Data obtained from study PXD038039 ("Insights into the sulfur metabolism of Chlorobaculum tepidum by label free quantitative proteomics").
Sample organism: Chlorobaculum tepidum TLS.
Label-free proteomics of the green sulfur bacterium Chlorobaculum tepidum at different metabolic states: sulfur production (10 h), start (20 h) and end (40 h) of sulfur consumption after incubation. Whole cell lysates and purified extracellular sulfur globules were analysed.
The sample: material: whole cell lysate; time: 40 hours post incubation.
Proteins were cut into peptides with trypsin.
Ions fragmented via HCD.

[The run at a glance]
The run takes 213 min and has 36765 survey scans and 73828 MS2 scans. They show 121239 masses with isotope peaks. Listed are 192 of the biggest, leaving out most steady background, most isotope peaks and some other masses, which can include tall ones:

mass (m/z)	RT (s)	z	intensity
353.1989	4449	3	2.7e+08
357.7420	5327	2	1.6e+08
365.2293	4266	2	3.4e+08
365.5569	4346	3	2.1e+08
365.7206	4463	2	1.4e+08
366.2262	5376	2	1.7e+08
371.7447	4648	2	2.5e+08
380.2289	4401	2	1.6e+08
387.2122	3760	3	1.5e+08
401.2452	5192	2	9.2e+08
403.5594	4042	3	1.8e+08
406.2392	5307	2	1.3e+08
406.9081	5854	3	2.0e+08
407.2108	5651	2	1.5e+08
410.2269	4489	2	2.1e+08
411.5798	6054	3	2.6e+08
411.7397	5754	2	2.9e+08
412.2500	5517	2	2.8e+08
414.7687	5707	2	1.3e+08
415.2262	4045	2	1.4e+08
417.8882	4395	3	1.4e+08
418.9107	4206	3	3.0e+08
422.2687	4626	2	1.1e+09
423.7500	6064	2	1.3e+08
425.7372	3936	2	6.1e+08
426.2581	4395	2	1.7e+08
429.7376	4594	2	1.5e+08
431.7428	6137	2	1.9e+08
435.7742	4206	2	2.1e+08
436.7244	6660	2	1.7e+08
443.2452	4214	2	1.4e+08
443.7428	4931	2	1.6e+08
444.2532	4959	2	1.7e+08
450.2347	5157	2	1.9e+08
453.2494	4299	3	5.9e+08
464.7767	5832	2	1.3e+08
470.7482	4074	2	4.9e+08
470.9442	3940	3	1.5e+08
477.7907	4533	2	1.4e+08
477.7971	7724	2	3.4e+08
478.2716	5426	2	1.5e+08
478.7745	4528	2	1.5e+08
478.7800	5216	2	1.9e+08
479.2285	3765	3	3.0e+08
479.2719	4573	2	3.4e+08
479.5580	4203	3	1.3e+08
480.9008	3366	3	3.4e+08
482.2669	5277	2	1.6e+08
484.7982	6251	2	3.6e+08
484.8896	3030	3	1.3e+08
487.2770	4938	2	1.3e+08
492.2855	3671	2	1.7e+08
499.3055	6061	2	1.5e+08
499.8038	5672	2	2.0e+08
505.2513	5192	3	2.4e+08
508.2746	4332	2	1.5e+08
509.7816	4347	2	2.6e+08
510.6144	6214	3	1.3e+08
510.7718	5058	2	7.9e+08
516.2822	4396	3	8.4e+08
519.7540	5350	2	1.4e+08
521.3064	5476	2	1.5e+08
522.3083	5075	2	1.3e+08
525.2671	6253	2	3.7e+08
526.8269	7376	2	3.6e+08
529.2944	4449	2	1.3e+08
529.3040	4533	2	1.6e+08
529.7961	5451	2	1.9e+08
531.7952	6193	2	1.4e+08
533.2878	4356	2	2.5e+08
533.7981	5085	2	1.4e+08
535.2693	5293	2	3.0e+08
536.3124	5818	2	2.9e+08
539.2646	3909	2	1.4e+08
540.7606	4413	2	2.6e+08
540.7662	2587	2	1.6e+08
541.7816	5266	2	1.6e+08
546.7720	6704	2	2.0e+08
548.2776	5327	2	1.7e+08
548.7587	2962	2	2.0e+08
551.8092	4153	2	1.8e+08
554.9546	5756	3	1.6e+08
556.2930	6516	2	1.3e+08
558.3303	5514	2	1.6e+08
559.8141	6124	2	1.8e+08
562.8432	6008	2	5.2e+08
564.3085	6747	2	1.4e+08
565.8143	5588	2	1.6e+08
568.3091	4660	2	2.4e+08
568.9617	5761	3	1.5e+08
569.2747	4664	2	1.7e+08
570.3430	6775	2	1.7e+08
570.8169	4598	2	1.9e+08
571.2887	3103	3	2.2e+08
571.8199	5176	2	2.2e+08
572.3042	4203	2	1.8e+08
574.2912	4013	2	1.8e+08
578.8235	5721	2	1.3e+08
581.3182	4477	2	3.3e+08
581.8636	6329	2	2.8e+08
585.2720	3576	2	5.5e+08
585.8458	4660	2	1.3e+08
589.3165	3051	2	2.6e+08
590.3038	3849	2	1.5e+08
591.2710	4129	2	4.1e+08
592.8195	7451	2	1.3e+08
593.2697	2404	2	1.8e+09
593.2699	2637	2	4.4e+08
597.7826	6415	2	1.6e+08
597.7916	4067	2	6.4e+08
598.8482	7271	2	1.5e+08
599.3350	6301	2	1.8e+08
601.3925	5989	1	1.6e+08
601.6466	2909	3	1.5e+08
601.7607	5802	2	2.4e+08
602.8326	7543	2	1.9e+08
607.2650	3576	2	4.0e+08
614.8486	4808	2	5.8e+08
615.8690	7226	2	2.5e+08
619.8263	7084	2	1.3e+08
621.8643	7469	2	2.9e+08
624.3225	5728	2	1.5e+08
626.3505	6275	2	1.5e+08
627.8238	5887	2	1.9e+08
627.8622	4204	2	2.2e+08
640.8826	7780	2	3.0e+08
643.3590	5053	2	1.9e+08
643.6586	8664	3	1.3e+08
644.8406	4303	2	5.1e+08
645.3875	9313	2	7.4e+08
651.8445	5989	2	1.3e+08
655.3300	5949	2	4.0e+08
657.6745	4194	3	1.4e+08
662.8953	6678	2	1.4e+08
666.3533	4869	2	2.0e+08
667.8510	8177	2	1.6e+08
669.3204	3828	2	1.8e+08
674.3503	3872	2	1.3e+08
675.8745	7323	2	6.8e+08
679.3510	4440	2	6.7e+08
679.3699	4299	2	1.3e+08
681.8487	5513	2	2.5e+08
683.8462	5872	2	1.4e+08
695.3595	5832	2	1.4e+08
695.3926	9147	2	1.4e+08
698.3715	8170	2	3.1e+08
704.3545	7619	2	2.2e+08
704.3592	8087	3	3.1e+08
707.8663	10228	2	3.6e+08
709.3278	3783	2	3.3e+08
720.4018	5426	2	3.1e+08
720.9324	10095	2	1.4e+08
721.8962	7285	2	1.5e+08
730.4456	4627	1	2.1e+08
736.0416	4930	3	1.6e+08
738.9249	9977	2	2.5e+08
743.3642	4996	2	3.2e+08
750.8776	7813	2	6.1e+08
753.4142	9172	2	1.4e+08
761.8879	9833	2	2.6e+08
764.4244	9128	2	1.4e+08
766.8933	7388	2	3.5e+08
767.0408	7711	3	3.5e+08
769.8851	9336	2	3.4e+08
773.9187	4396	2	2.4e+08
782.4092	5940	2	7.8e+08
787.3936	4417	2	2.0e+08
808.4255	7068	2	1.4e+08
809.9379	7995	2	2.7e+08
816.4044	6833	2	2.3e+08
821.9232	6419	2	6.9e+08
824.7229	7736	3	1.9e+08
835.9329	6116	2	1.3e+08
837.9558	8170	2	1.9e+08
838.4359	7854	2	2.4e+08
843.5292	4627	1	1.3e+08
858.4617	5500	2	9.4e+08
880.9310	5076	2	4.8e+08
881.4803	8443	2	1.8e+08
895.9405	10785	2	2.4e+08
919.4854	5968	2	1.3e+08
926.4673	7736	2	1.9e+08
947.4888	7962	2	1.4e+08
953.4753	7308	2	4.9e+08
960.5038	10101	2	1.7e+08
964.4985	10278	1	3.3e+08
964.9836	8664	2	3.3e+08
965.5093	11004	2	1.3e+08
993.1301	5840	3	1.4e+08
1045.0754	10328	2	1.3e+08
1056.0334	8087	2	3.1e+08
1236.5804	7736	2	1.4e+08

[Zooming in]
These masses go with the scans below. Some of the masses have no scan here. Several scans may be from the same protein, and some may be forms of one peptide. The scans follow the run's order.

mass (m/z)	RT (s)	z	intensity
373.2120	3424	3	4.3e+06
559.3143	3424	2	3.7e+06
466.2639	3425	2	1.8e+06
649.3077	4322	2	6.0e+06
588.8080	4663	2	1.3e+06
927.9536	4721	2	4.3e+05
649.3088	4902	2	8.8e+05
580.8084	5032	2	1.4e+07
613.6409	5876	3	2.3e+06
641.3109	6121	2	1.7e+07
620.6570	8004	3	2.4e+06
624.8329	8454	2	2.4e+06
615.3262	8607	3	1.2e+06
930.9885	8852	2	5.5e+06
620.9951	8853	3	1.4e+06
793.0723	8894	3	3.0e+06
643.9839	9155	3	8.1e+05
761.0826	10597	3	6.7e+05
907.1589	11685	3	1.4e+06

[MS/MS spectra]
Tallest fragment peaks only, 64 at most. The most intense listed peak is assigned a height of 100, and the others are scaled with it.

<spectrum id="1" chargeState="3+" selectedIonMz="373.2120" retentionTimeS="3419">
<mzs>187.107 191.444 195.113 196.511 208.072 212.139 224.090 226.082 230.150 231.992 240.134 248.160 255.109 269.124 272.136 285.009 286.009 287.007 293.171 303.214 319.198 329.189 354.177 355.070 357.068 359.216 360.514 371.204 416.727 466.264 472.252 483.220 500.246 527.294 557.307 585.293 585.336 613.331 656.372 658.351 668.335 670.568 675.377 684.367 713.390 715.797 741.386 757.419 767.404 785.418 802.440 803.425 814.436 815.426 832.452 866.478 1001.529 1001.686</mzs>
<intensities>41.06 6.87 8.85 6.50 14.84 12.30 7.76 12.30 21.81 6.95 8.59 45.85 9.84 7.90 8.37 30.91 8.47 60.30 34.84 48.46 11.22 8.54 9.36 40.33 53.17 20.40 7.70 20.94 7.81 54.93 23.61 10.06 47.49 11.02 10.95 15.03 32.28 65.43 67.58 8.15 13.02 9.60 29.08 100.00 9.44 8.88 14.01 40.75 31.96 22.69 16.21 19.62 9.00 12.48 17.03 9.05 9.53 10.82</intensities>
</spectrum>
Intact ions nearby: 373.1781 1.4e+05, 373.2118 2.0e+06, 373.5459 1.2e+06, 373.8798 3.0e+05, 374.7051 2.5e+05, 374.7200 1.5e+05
Matches:
1. SVVDRELATK, probability 99%
From: DUF4136 domain-containing protein (CT1519, Q8KCA5)
Peaks accounted for: b2 at 187.107, y2-H2O at 230.150, y2 at 248.160, y3 at 319.198, y6 2+ at 359.216, internal VDR at 371.204, y7 2+ at 416.727, y8 2+ at 466.264, internal VDRE at 500.246, b5 at 557.307, b6-H2O at 668.335, y7-H2O at 814.436, y7-NH3 at 815.426, y7 at 832.452

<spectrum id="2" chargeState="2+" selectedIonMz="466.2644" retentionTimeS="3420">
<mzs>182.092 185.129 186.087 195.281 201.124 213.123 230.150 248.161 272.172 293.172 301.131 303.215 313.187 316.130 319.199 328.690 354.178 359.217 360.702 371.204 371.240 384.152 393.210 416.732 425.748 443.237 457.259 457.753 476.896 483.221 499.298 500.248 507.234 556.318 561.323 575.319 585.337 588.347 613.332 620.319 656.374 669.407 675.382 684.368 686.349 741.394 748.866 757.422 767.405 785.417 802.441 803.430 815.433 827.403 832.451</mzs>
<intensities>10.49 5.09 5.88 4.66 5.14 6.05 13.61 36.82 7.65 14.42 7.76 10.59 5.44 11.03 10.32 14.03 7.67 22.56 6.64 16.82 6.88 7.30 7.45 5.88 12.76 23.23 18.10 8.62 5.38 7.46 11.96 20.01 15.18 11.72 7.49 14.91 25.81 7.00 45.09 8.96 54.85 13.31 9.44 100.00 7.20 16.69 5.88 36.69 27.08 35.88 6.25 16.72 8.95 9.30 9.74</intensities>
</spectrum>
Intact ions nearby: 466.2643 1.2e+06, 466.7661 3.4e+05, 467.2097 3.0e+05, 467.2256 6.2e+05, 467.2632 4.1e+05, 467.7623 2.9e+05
Relative to scan 1, this peptide measures about 186.10 Da lighter. The two peak together, so the shorter may have broken off the longer in the ion source. Shared peaks include that scan's y2, y3, y6 2+, y7 and y7 2+. Moved by the same mass: that scan's b5 to 371.204 (b3 here).
Matches:
1. VDRELATK, probability 99%
From: DUF4136 domain-containing protein (CT1519, Q8KCA5)
Peaks accounted for: internal LA at 185.129, y2-H2O at 230.150, y2 at 248.161, y3 at 319.199, b3-NH3 at 354.178, y6 2+ at 359.217, b3 at 371.204, b7 2+ at 393.210, y7 2+ at 416.732, parent-H2O 2+ at 457.259, parent-NH3 2+ at 457.753, b4-NH3 at 483.221, b4 at 500.248, y5 at 561.323, a5 at 585.337, b5 at 613.332, a6 at 656.374, b6 at 684.368, a7 at 757.422, b7-H2O at 767.405, b7 at 785.417, y7-NH3 at 815.433, y7 at 832.451

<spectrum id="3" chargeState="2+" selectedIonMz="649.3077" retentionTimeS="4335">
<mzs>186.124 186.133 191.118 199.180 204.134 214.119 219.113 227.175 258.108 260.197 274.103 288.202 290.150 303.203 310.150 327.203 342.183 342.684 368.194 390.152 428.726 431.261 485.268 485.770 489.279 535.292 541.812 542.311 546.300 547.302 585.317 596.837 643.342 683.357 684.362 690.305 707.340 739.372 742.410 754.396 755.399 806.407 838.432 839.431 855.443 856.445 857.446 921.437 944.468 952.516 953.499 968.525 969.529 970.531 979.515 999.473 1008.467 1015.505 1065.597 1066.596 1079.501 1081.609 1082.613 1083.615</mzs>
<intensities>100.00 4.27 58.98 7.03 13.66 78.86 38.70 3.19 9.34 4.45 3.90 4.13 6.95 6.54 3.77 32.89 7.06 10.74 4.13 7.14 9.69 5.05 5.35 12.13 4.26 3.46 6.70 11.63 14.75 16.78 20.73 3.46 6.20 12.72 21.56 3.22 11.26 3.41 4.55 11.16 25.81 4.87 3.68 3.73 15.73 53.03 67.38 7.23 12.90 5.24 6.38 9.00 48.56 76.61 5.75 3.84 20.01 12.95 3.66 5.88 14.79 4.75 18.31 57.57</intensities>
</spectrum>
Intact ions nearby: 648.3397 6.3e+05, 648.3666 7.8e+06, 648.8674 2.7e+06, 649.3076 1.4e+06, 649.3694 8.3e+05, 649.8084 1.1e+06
Matches:
1. AFASDVM[Oxidation]EQVGK, probability 99%
From: Proton transporting ATPase, E1-E2 family (CT1683, Q8KBU9)
Peaks accounted for: y2-H2O at 186.124, a2 at 191.118, y2 at 204.134, b2 at 219.113, b3 at 290.150, y3 at 303.203, y4 at 431.261, y6-CH4SO at 643.342, y6 at 707.340, y7-CH4SO at 742.410, y7 at 806.407, y8 at 921.437, y9-CH4SO at 944.468, y9 at 1008.467, y10-CH4SO at 1015.505, y10 at 1079.501
Looks chimeric with: NVIITAHGNSLR (2+), giving b2 at 214.119, y2 at 288.202, b3 at 327.203, y4 at 489.279, y5 at 546.300, y6 at 683.357, y7 at 754.396, y8 at 855.443, y9 at 968.525, y10 at 1081.609

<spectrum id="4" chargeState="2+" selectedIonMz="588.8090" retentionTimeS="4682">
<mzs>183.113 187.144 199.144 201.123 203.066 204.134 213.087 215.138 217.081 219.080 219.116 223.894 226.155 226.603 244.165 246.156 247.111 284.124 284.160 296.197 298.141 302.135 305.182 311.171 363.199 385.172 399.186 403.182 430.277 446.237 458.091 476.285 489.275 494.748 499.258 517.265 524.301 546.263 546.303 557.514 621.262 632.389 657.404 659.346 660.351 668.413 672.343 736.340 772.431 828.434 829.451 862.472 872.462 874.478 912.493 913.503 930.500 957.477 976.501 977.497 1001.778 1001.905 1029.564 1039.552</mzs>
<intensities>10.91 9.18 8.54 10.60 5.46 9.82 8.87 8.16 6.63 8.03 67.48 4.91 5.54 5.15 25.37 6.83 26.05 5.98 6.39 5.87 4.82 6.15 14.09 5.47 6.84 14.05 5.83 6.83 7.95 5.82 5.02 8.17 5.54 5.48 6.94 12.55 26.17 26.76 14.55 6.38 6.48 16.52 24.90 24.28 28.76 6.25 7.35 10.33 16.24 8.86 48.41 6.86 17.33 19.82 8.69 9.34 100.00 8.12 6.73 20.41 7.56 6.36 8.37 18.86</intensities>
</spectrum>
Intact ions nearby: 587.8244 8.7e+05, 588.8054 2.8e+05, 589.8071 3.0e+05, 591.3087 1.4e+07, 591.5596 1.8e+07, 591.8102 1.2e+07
Matches:
1. M[Oxidation]VTGDNLAIAR, probability 90%
From: Proton transporting ATPase, E1-E2 family (CT1683, Q8KBU9)
Peaks accounted for: b2-CH4SO at 183.113, a2 at 219.116, y2 at 246.156, b2 at 247.111, b3-CH4SO at 284.160, y4 at 430.277, y6 at 657.404, y7 at 772.431, y8 at 829.451, y9-H2O at 912.493, y9-H2O M+1 at 913.503, y9 at 930.500, y10 at 1029.564
Looks chimeric with: SDVTLIGAGGER (2+), giving b2 at 203.066, b3 at 302.135, b4 at 403.182, y6 at 546.263, y7 at 659.346

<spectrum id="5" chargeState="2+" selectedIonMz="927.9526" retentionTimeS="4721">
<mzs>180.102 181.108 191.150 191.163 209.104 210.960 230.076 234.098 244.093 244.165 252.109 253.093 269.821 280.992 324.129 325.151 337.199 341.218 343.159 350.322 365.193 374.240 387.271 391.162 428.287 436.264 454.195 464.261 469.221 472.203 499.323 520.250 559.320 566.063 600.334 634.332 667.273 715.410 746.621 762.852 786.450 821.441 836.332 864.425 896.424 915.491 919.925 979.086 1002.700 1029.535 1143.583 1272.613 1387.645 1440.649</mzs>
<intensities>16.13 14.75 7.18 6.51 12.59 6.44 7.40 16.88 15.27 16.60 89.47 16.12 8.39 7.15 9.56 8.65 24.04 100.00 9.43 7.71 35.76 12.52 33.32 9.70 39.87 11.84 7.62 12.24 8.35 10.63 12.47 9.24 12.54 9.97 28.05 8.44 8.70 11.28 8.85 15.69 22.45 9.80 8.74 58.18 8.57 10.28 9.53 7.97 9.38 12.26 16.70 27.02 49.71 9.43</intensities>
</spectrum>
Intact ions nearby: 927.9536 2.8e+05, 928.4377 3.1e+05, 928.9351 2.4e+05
Matches:
1. GGHIVSM[Oxidation]TGDGVNDAPALK, probability 90%
From: Proton transporting ATPase, E1-E2 family (CT1683, Q8KBU9)
Peaks accounted for: internal GDG at 230.076, b3-H2O at 234.098, b3 at 252.109, a4 at 337.199, b4 at 365.193, y4 at 428.287, a5 at 436.264, b5 at 464.261, y5 at 499.323, b7-CH4SO at 634.332
Looks chimeric with: LM[Oxidation]AHDENNEAGVGDLVR (2+), giving y3 at 387.271, b4 at 469.221, y5 at 559.320, y7 at 715.410, y8 at 786.450, y9 at 915.491, y10 at 1029.535, y12 at 1272.613, y13 at 1387.645

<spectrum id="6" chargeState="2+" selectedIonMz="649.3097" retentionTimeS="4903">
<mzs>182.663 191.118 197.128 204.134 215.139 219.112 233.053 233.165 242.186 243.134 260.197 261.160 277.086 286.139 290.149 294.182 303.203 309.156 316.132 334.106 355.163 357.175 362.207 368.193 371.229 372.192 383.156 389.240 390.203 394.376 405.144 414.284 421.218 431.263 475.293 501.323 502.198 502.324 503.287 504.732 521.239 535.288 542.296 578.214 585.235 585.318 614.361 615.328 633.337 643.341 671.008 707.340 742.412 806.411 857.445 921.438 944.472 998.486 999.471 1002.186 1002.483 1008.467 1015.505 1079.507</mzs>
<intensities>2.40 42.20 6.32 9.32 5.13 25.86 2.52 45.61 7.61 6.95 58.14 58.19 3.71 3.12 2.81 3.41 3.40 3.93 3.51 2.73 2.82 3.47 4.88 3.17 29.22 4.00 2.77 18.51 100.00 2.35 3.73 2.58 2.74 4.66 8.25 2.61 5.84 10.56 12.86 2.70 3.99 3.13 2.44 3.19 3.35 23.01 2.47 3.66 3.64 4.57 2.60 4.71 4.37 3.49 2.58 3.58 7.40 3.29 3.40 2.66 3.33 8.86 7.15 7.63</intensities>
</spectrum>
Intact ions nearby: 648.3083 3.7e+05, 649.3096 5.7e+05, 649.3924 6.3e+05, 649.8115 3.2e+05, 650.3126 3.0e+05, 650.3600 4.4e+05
Same precursor as scan 3, but 9 min later. Recurring here: that scan's y2, y3, y4, y6, y7, y8, y9 and y10.
Matches:
1. AFASDVM[Oxidation]EQVGK, probability 99%
From: Proton transporting ATPase, E1-E2 family (CT1683, Q8KBU9)
Peaks accounted for: a2 at 191.118, y2 at 204.134, b2 at 219.112, b3 at 290.149, y3 at 303.203, y4 at 431.263, y9 2+ at 504.732, y5-H2O at 542.296, y6-CH4SO at 643.341, y6 at 707.340, y7-CH4SO at 742.412, y7 at 806.411, y8 at 921.438, y9-CH4SO at 944.472, y9 at 1008.467, y10-CH4SO at 1015.505, y10 at 1079.507

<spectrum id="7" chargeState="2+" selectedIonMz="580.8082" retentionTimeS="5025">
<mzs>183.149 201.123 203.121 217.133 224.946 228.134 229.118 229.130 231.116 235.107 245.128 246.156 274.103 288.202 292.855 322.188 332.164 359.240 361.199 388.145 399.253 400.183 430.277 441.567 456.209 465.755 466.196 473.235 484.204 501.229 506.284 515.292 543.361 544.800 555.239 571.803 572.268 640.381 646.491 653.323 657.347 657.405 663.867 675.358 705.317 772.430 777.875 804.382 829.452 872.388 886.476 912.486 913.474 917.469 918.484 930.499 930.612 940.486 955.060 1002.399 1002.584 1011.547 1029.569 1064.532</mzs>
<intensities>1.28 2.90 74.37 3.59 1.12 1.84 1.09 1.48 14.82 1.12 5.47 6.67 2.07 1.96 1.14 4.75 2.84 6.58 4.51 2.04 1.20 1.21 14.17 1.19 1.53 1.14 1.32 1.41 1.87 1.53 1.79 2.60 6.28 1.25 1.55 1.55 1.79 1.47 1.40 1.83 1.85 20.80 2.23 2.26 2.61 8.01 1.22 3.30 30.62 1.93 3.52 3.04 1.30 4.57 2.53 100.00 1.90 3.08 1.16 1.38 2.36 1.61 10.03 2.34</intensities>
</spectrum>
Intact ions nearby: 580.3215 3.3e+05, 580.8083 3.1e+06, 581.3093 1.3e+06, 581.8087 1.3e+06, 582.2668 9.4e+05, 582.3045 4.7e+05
Compared with scan 4, this peptide measures about 16.00 Da lighter. The peaks in common include that scan's y2, y4, y6, y7, y8, y9 and y10. Moved by the same mass: that scan's b2 to 231.116.
Matches:
1. MVTGDNLAIAR, probability 99%
From: Proton transporting ATPase, E1-E2 family (CT1683, Q8KBU9)
Peaks accounted for: internal VT at 201.123, a2 at 203.121, internal NL at 228.134, y2-NH3 at 229.130, b2 at 231.116, y2 at 246.156, internal TGD at 274.103, b3 at 332.164, y3 at 359.240, internal TGDN at 388.145, internal GDNL at 400.183, y4 at 430.277, y9 2+ at 465.755, y10-H2O 2+ at 506.284, y10 2+ at 515.292, y5 at 543.361, parent-H2O 2+ at 571.803, y6-NH3 at 640.381, y6 at 657.405, y7 at 772.430, y8 at 829.452, y9-H2O at 912.486, y9-NH3 at 913.474, y9 at 930.499, y10 at 1029.569
Looks chimeric with: PFIVNTDAER (2+), giving b2 at 245.128, y6 at 705.317, y7 at 804.382, y8 at 917.469, y9 at 1064.532

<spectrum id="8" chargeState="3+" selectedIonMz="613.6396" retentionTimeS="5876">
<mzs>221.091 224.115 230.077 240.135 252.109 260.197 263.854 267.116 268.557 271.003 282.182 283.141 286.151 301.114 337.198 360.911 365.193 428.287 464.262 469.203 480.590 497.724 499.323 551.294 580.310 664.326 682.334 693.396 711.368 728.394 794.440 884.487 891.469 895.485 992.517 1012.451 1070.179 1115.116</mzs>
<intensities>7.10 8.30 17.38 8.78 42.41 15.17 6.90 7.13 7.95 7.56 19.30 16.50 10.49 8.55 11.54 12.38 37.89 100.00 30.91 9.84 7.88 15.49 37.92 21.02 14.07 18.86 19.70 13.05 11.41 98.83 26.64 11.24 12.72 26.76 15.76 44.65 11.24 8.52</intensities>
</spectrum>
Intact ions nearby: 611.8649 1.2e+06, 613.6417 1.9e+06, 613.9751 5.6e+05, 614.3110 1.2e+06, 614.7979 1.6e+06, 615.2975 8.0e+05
Compared with scan 5, the neutral mass is about 15.99 Da lighter. Recurring here: scan 5's b3, b4, b5, y4 and y5.
Matches:
1. GGHIVSMTGDGVNDAPALK, probability 99%
From: Proton transporting ATPase, E1-E2 family (CT1683, Q8KBU9)
Peaks accounted for: a3 at 224.115, internal ND at 230.077, internal APA at 240.135, b3 at 252.109, y2 at 260.197, internal PAL at 282.182, internal NDA at 301.114, a4 at 337.198, b4 at 365.193, y4 at 428.287, b5 at 464.262, b11-H2O 2+ at 497.724, y5 at 499.323, b6 at 551.294, b7-H2O at 664.326, b7 at 682.334, y7-NH3 at 711.368, y7 at 728.394, y9 at 884.487, b11 at 1012.451

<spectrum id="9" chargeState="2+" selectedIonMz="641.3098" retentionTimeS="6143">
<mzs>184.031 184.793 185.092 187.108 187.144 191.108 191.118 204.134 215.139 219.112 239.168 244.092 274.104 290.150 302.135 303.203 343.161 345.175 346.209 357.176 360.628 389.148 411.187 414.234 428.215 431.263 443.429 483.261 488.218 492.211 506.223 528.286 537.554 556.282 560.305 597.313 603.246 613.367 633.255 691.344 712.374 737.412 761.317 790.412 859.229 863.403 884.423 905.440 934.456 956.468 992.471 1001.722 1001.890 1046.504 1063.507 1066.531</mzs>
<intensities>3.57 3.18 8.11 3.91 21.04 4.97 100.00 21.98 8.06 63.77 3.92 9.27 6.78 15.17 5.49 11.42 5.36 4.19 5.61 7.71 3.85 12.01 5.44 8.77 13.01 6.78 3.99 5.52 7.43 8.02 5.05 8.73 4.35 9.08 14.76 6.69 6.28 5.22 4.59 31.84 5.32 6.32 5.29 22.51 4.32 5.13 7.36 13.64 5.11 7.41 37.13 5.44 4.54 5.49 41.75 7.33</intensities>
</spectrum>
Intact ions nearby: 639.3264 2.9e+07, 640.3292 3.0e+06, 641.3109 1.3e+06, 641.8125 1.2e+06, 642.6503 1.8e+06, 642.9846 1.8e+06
Relative to scan 3, the neutral mass is about 16.00 Da lighter. The peaks in common include scan 3's b2, b3, y2, y3 and y4. Moved by the same mass: scan 3's y6 to 691.344, y7 to 790.412, y8 to 905.440, y9 to 992.471, y10 to 1063.507.
Matches:
1. AFASDVMEQVGK, probability 99%
From: Proton transporting ATPase, E1-E2 family (CT1683, Q8KBU9)
Peaks accounted for: y2-NH3 at 187.108, a2 at 191.118, y2 at 204.134, b2 at 219.112, internal ASD at 274.104, b3 at 290.150, internal SDV at 302.135, y3 at 303.203, internal EQV at 357.176, internal MEQ at 389.148, y4-NH3 at 414.234, y4 at 431.263, internal VMEQ at 488.218, b5 at 492.211, y5 at 560.305, y6 at 691.344, y7 at 790.412, y8 at 905.440, y9 at 992.471, y10 at 1063.507

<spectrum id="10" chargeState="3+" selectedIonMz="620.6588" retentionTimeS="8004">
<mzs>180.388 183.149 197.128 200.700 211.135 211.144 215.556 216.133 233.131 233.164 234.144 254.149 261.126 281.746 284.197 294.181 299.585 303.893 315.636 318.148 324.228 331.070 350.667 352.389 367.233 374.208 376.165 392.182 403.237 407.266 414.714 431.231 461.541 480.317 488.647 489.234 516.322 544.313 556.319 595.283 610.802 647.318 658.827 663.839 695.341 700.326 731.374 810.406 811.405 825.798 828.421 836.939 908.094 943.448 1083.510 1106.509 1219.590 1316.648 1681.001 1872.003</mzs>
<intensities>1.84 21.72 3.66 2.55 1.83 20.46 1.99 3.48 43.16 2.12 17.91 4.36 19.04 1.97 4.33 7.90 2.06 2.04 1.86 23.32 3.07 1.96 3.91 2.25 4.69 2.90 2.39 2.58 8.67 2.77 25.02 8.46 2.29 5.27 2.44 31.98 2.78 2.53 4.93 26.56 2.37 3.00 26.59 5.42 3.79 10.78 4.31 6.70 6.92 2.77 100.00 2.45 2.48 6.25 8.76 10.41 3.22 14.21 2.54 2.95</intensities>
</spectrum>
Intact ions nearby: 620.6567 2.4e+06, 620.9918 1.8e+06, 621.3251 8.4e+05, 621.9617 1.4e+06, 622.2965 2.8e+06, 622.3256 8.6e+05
Matches:
1. M[Oxidation]IGLIPLYDPPREDSK, probability 99%
From: Proton transporting ATPase, E1-E2 family (CT1683, Q8KBU9)
Peaks accounted for: internal IP-CO at 183.149, b2-CH4SO at 197.128, internal IP at 211.144, y2-H2O at 216.133, a2 at 233.131, y2 at 234.144, b3-CH4SO at 254.149, b2 at 261.126, internal IGL at 284.197, b3 at 318.148, internal LIP at 324.228, b4-CH4SO at 367.233, internal PLY at 374.208, internal LYD at 392.182, a4 at 403.237, y7 2+ at 414.714, b4 at 431.231, b5-CH4SO at 480.317, internal PLYD at 489.234, a5 at 516.322, b5 at 544.313, internal PPRED at 595.283, y11 2+ at 658.827, y6 at 731.374, y7-H2O at 810.406, y7-H2O M+1 at 811.405, y7 at 828.421, y8 at 943.448, y9 at 1106.509, y10 at 1219.590, y11 at 1316.648

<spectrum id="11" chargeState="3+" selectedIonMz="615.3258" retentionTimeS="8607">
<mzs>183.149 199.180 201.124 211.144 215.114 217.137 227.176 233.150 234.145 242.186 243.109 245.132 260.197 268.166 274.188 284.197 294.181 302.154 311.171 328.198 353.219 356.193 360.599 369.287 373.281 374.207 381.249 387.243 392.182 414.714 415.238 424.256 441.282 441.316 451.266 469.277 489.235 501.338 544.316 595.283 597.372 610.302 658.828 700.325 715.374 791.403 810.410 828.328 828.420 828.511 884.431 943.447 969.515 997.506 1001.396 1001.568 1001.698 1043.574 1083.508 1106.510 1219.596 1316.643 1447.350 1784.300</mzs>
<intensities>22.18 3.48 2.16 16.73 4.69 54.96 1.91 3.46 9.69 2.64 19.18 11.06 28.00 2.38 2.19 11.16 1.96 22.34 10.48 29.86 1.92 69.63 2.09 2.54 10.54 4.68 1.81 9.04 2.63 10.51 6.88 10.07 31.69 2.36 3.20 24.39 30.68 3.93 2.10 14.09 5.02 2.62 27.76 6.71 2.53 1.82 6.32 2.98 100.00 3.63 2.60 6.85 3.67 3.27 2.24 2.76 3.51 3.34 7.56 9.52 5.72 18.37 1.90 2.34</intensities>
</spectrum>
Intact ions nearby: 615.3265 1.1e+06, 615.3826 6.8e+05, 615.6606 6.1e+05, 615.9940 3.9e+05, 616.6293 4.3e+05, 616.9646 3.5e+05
Relative to scan 10, the neutral mass is about 16.00 Da lighter. The peaks in common include that scan's y2, y7, y7 2+, y8, y9, y10, y11 and y11 2+. Shifted by that mass: scan 10's b2 to 245.132, b3 to 302.154, b4 to 415.238.
Matches:
1. MIGLIPLYDPPREDSK, probability 99%
From: Proton transporting ATPase, E1-E2 family (CT1683, Q8KBU9)
Peaks accounted for: internal IP-CO at 183.149, internal LI-CO at 199.180, internal IP at 211.144, a2 at 217.137, internal LI at 227.176, y2 at 234.145, b2 at 245.132, internal IGL at 284.197, b3 at 302.154, internal PLY at 374.207, internal GLIP at 381.249, a4 at 387.243, internal LYD at 392.182, y7 2+ at 414.714, b4 at 415.238, internal PLYD at 489.235, internal PPRED at 595.283, y10 2+ at 610.302, y11 2+ at 658.828, y12 2+ at 715.374, y7-H2O at 810.410, y7 at 828.420, y8 at 943.447, y9 at 1106.510, y10 at 1219.596, y11 at 1316.643

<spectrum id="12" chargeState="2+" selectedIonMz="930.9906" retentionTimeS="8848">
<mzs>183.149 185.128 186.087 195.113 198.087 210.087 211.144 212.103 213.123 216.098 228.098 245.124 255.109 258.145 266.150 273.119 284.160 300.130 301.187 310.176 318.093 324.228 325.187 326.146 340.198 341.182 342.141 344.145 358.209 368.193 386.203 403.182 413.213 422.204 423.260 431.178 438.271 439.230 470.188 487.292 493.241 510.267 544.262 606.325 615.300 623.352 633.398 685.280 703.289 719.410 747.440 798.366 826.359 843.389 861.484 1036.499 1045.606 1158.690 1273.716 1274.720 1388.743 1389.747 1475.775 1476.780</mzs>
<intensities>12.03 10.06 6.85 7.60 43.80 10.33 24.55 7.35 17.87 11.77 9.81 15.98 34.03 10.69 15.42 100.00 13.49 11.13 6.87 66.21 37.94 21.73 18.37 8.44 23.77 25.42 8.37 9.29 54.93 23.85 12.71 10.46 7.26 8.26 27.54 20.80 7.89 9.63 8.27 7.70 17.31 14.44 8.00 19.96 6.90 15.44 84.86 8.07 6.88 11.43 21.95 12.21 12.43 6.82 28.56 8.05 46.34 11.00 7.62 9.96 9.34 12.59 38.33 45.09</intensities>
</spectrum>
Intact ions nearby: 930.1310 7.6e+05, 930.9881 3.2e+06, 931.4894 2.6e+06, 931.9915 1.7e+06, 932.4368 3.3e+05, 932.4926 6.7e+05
Matches:
1. GSAGISDDILANNPLIYK, probability 99%
From: DUF4136 domain-containing protein (CT1519, Q8KCA5)
Peaks accounted for: internal PL-CO at 183.149, internal LA at 185.128, internal AN at 186.087, b3-H2O at 198.087, internal PL at 211.144, internal NP at 212.103, b3 at 216.098, a4 at 245.124, b4-H2O at 255.109, internal GIS at 258.145, b4 at 273.119, internal ANN at 300.130, y2 at 310.176, internal SDD at 318.093, internal PLI at 324.228, internal NPL at 325.187, internal NNP at 326.146, internal DDI at 344.145, a5 at 358.209, b5-H2O at 368.193, b5 at 386.203, internal LANN at 413.213, y3 at 423.260, internal ISDD at 431.178, internal NPLI at 438.271, internal NNPL at 439.230, internal PLIY at 487.292, y5 at 633.398, b8-H2O at 685.280, b8 at 703.289, y6 at 747.440, b9-H2O at 798.366, y7 at 861.484, y9 at 1045.606, y10 at 1158.690, y11 at 1273.716, y11 M+1 at 1274.720, y12 at 1388.743, y12 M+1 at 1389.747, y13 at 1475.775, y13 M+1 at 1476.780

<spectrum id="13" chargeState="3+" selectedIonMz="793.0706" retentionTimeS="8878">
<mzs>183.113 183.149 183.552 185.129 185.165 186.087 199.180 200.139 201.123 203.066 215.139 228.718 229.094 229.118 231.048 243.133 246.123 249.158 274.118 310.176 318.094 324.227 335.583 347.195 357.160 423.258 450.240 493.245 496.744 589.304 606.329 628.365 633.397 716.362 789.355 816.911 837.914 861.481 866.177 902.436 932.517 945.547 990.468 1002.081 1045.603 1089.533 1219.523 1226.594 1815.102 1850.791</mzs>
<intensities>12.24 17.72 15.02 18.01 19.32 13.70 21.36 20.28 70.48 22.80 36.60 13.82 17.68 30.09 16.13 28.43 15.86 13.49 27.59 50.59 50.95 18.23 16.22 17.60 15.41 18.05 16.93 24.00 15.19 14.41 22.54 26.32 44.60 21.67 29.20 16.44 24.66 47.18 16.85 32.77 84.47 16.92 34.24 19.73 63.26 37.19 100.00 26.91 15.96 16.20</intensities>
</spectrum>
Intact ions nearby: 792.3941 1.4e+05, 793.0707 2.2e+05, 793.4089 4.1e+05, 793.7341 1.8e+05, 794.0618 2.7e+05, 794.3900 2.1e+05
Relative to scan 12, this peptide measures about 516.22 Da heavier. Shared peaks include scan 12's y2, y3, y5, y7 and y9. Moved by the same mass: that scan's b4 to 789.355 (b8 here), b5 to 902.436 (b9 here), b8 to 1219.523 (b12 here).
Matches:
1. WSDKGSAGISDDILANNPLIYK, probability 90%
From: DUF4136 domain-containing protein (CT1519, Q8KCA5)
Peaks accounted for: a2 at 246.123, b2 at 274.118, y2 at 310.176, internal SDD at 318.094, internal PLI at 324.227, y3 at 423.258, y5 at 633.397, b8 at 789.355, y7 at 861.481, b9 at 902.436, y8 at 932.517, y9 at 1045.603, b12 at 1219.523

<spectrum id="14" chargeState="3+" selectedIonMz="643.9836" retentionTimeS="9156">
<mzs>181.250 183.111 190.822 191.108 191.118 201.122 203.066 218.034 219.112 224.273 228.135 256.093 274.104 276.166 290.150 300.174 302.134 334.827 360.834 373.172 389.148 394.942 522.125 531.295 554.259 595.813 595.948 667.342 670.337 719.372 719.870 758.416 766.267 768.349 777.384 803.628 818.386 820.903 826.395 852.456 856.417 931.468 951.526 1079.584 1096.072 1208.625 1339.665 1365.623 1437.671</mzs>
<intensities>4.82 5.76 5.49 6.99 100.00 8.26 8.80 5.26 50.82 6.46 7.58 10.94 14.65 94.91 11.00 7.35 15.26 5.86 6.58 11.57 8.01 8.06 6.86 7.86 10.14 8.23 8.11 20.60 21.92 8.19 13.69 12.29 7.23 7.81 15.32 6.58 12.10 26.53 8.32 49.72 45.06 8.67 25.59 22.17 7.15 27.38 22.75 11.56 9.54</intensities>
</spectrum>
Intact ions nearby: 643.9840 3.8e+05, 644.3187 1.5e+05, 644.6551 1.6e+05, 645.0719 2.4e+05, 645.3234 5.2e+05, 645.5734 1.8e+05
Against scan 9, this peptide measures about 648.32 Da heavier. Shared peaks include that scan's b2 and b3. Shifted by that mass: scan 9's y2 to 852.456 (y7 here), y3 to 951.526 (y8 here), y4 to 1079.584 (y9 here), y5 to 1208.625 (y10 here), y6 to 1339.665 (y11 here).
Matches:
1. AFASDVMEQVGKLYDTR, probability 99%
From: Proton transporting ATPase, E1-E2 family (CT1683, Q8KBU9)
Peaks accounted for: a2 at 191.118, internal SD at 203.066, b2 at 219.112, internal QV at 228.135, internal ASD-H2O at 256.093, internal ASD at 274.104, y2 at 276.166, b3 at 290.150, internal SDV at 302.134, internal ASDV at 373.172, internal MEQ at 389.148, y9-H2O 2+ at 531.295, y4 at 554.259, y10-H2O 2+ at 595.813, y5 at 667.342, y11 2+ at 670.337, y12 2+ at 719.870, y13 2+ at 777.384, y14 2+ at 820.903, y7 at 852.456, y15 2+ at 856.417, y8 at 951.526, y9 at 1079.584, y10 at 1208.625, y11 at 1339.665

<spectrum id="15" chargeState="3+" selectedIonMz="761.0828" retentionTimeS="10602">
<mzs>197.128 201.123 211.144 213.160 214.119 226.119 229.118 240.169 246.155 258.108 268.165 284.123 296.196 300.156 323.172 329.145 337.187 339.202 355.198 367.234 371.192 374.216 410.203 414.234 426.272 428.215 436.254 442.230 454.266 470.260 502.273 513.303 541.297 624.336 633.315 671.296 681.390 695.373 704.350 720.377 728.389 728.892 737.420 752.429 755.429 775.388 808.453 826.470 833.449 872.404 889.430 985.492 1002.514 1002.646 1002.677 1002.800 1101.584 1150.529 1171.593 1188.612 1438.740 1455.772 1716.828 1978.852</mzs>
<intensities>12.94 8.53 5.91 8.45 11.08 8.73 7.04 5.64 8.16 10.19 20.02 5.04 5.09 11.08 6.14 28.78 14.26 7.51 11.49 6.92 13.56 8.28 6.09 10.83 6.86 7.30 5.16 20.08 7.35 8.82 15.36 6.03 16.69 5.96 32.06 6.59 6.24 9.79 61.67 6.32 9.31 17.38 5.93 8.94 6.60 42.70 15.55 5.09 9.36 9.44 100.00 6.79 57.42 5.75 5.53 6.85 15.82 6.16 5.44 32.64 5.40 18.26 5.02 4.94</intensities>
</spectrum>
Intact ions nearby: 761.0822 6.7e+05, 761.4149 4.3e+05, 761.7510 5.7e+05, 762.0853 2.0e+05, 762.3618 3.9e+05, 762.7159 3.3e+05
Matches:
1. AAADIVLTAPGLSVINAAMQQAR, probability 99%
From: Proton transporting ATPase, E1-E2 family (CT1683, Q8KBU9)
Peaks accounted for: internal LS at 201.123, internal IV at 213.160, b3 at 214.119, internal APG at 226.119, internal DI at 229.118, y2 at 246.155, internal AAD at 258.108, internal PGL at 268.165, internal ADI at 300.156, b4 at 329.145, internal APGL at 339.202, internal PGLS at 355.198, internal AADI at 371.192, y3 at 374.216, a5 at 414.234, b5 at 442.230, internal PGLSV at 454.266, y4 at 502.273, a6 at 513.303, b6 at 541.297, y5 at 633.315, y6 at 704.350, y14 2+ at 728.389, b8-H2O at 737.420, b8 at 755.429, y7 at 775.388, b9-H2O at 808.453, b9 at 826.470, y8-NH3 at 872.404, y8 at 889.430, y9-NH3 at 985.492, y9 at 1002.514, y10 at 1101.584, y11-NH3 at 1171.593, y11 at 1188.612, y14-NH3 at 1438.740, y14 at 1455.772

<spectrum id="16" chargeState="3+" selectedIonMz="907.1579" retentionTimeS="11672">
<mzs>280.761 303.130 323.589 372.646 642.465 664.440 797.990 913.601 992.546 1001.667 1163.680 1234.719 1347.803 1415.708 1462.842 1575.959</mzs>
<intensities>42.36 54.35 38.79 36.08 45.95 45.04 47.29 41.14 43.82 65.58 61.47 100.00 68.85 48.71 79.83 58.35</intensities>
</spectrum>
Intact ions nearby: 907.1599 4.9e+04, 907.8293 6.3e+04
Matches:
1. SSQLSGASANELLNLAEVLATAIYRK, probability 60%
From: Proton transporting ATPase, E1-E2 family (CT1683, Q8KBU9), if the peptide is right
Peaks accounted for: b3 at 303.130, y18-H2O 2+ at 992.546, y10 at 1163.680, y11 at 1234.719, y12 at 1347.803

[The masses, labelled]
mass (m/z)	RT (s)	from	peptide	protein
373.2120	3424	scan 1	SVVDRELATK	DUF4136 domain-containing protein (Q8KCA5)
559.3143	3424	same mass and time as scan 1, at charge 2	SVVDRELATK	DUF4136 domain-containing protein (Q8KCA5)
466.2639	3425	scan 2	VDRELATK	DUF4136 domain-containing protein (Q8KCA5)
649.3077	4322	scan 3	AFASDVM[Oxidation]EQVGK	Proton transporting ATPase, E1-E2 family (Q8KBU9)
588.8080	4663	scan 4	M[Oxidation]VTGDNLAIAR	Proton transporting ATPase, E1-E2 family (Q8KBU9)
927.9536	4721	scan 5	GGHIVSM[Oxidation]TGDGVNDAPALK	Proton transporting ATPase, E1-E2 family (Q8KBU9)
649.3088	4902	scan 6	AFASDVM[Oxidation]EQVGK	Proton transporting ATPase, E1-E2 family (Q8KBU9)
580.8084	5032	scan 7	MVTGDNLAIAR	Proton transporting ATPase, E1-E2 family (Q8KBU9)
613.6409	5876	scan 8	GGHIVSMTGDGVNDAPALK	Proton transporting ATPase, E1-E2 family (Q8KBU9)
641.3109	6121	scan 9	AFASDVMEQVGK	Proton transporting ATPase, E1-E2 family (Q8KBU9)
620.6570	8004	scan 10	M[Oxidation]IGLIPLYDPPREDSK	Proton transporting ATPase, E1-E2 family (Q8KBU9)
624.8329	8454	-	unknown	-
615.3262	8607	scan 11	MIGLIPLYDPPREDSK	Proton transporting ATPase, E1-E2 family (Q8KBU9)
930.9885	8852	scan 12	GSAGISDDILANNPLIYK	DUF4136 domain-containing protein (Q8KCA5)
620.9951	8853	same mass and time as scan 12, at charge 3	GSAGISDDILANNPLIYK	DUF4136 domain-containing protein (Q8KCA5)
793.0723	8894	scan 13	WSDKGSAGISDDILANNPLIYK	DUF4136 domain-containing protein (Q8KCA5)
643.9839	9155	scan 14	AFASDVMEQVGKLYDTR	Proton transporting ATPase, E1-E2 family (Q8KBU9)
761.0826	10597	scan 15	AAADIVLTAPGLSVINAAMQQAR	Proton transporting ATPase, E1-E2 family (Q8KBU9)
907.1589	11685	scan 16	SSQLSGASANELLNLAEVLATAIYRK (uncertain)	Proton transporting ATPase, E1-E2 family (Q8KBU9), if the peptide is right

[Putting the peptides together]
- Scans 1, 2, 12 and 13: 4 peptides of DUF4136 domain-containing protein (CT1519, Q8KCA5). These scans cover residues 42-63 and 67-76 of its 195 residues.
- Scans 3, 4, 5, 6, 7, 8, 9, 10, 11, 14 and 15: 6 peptides of Proton transporting ATPase, E1-E2 family (CT1683, Q8KBU9). These scans cover residues 461-476, 491-501, 553-569, 611-629 and 646-668 of its 869 residues. Scan 16 may belong here too.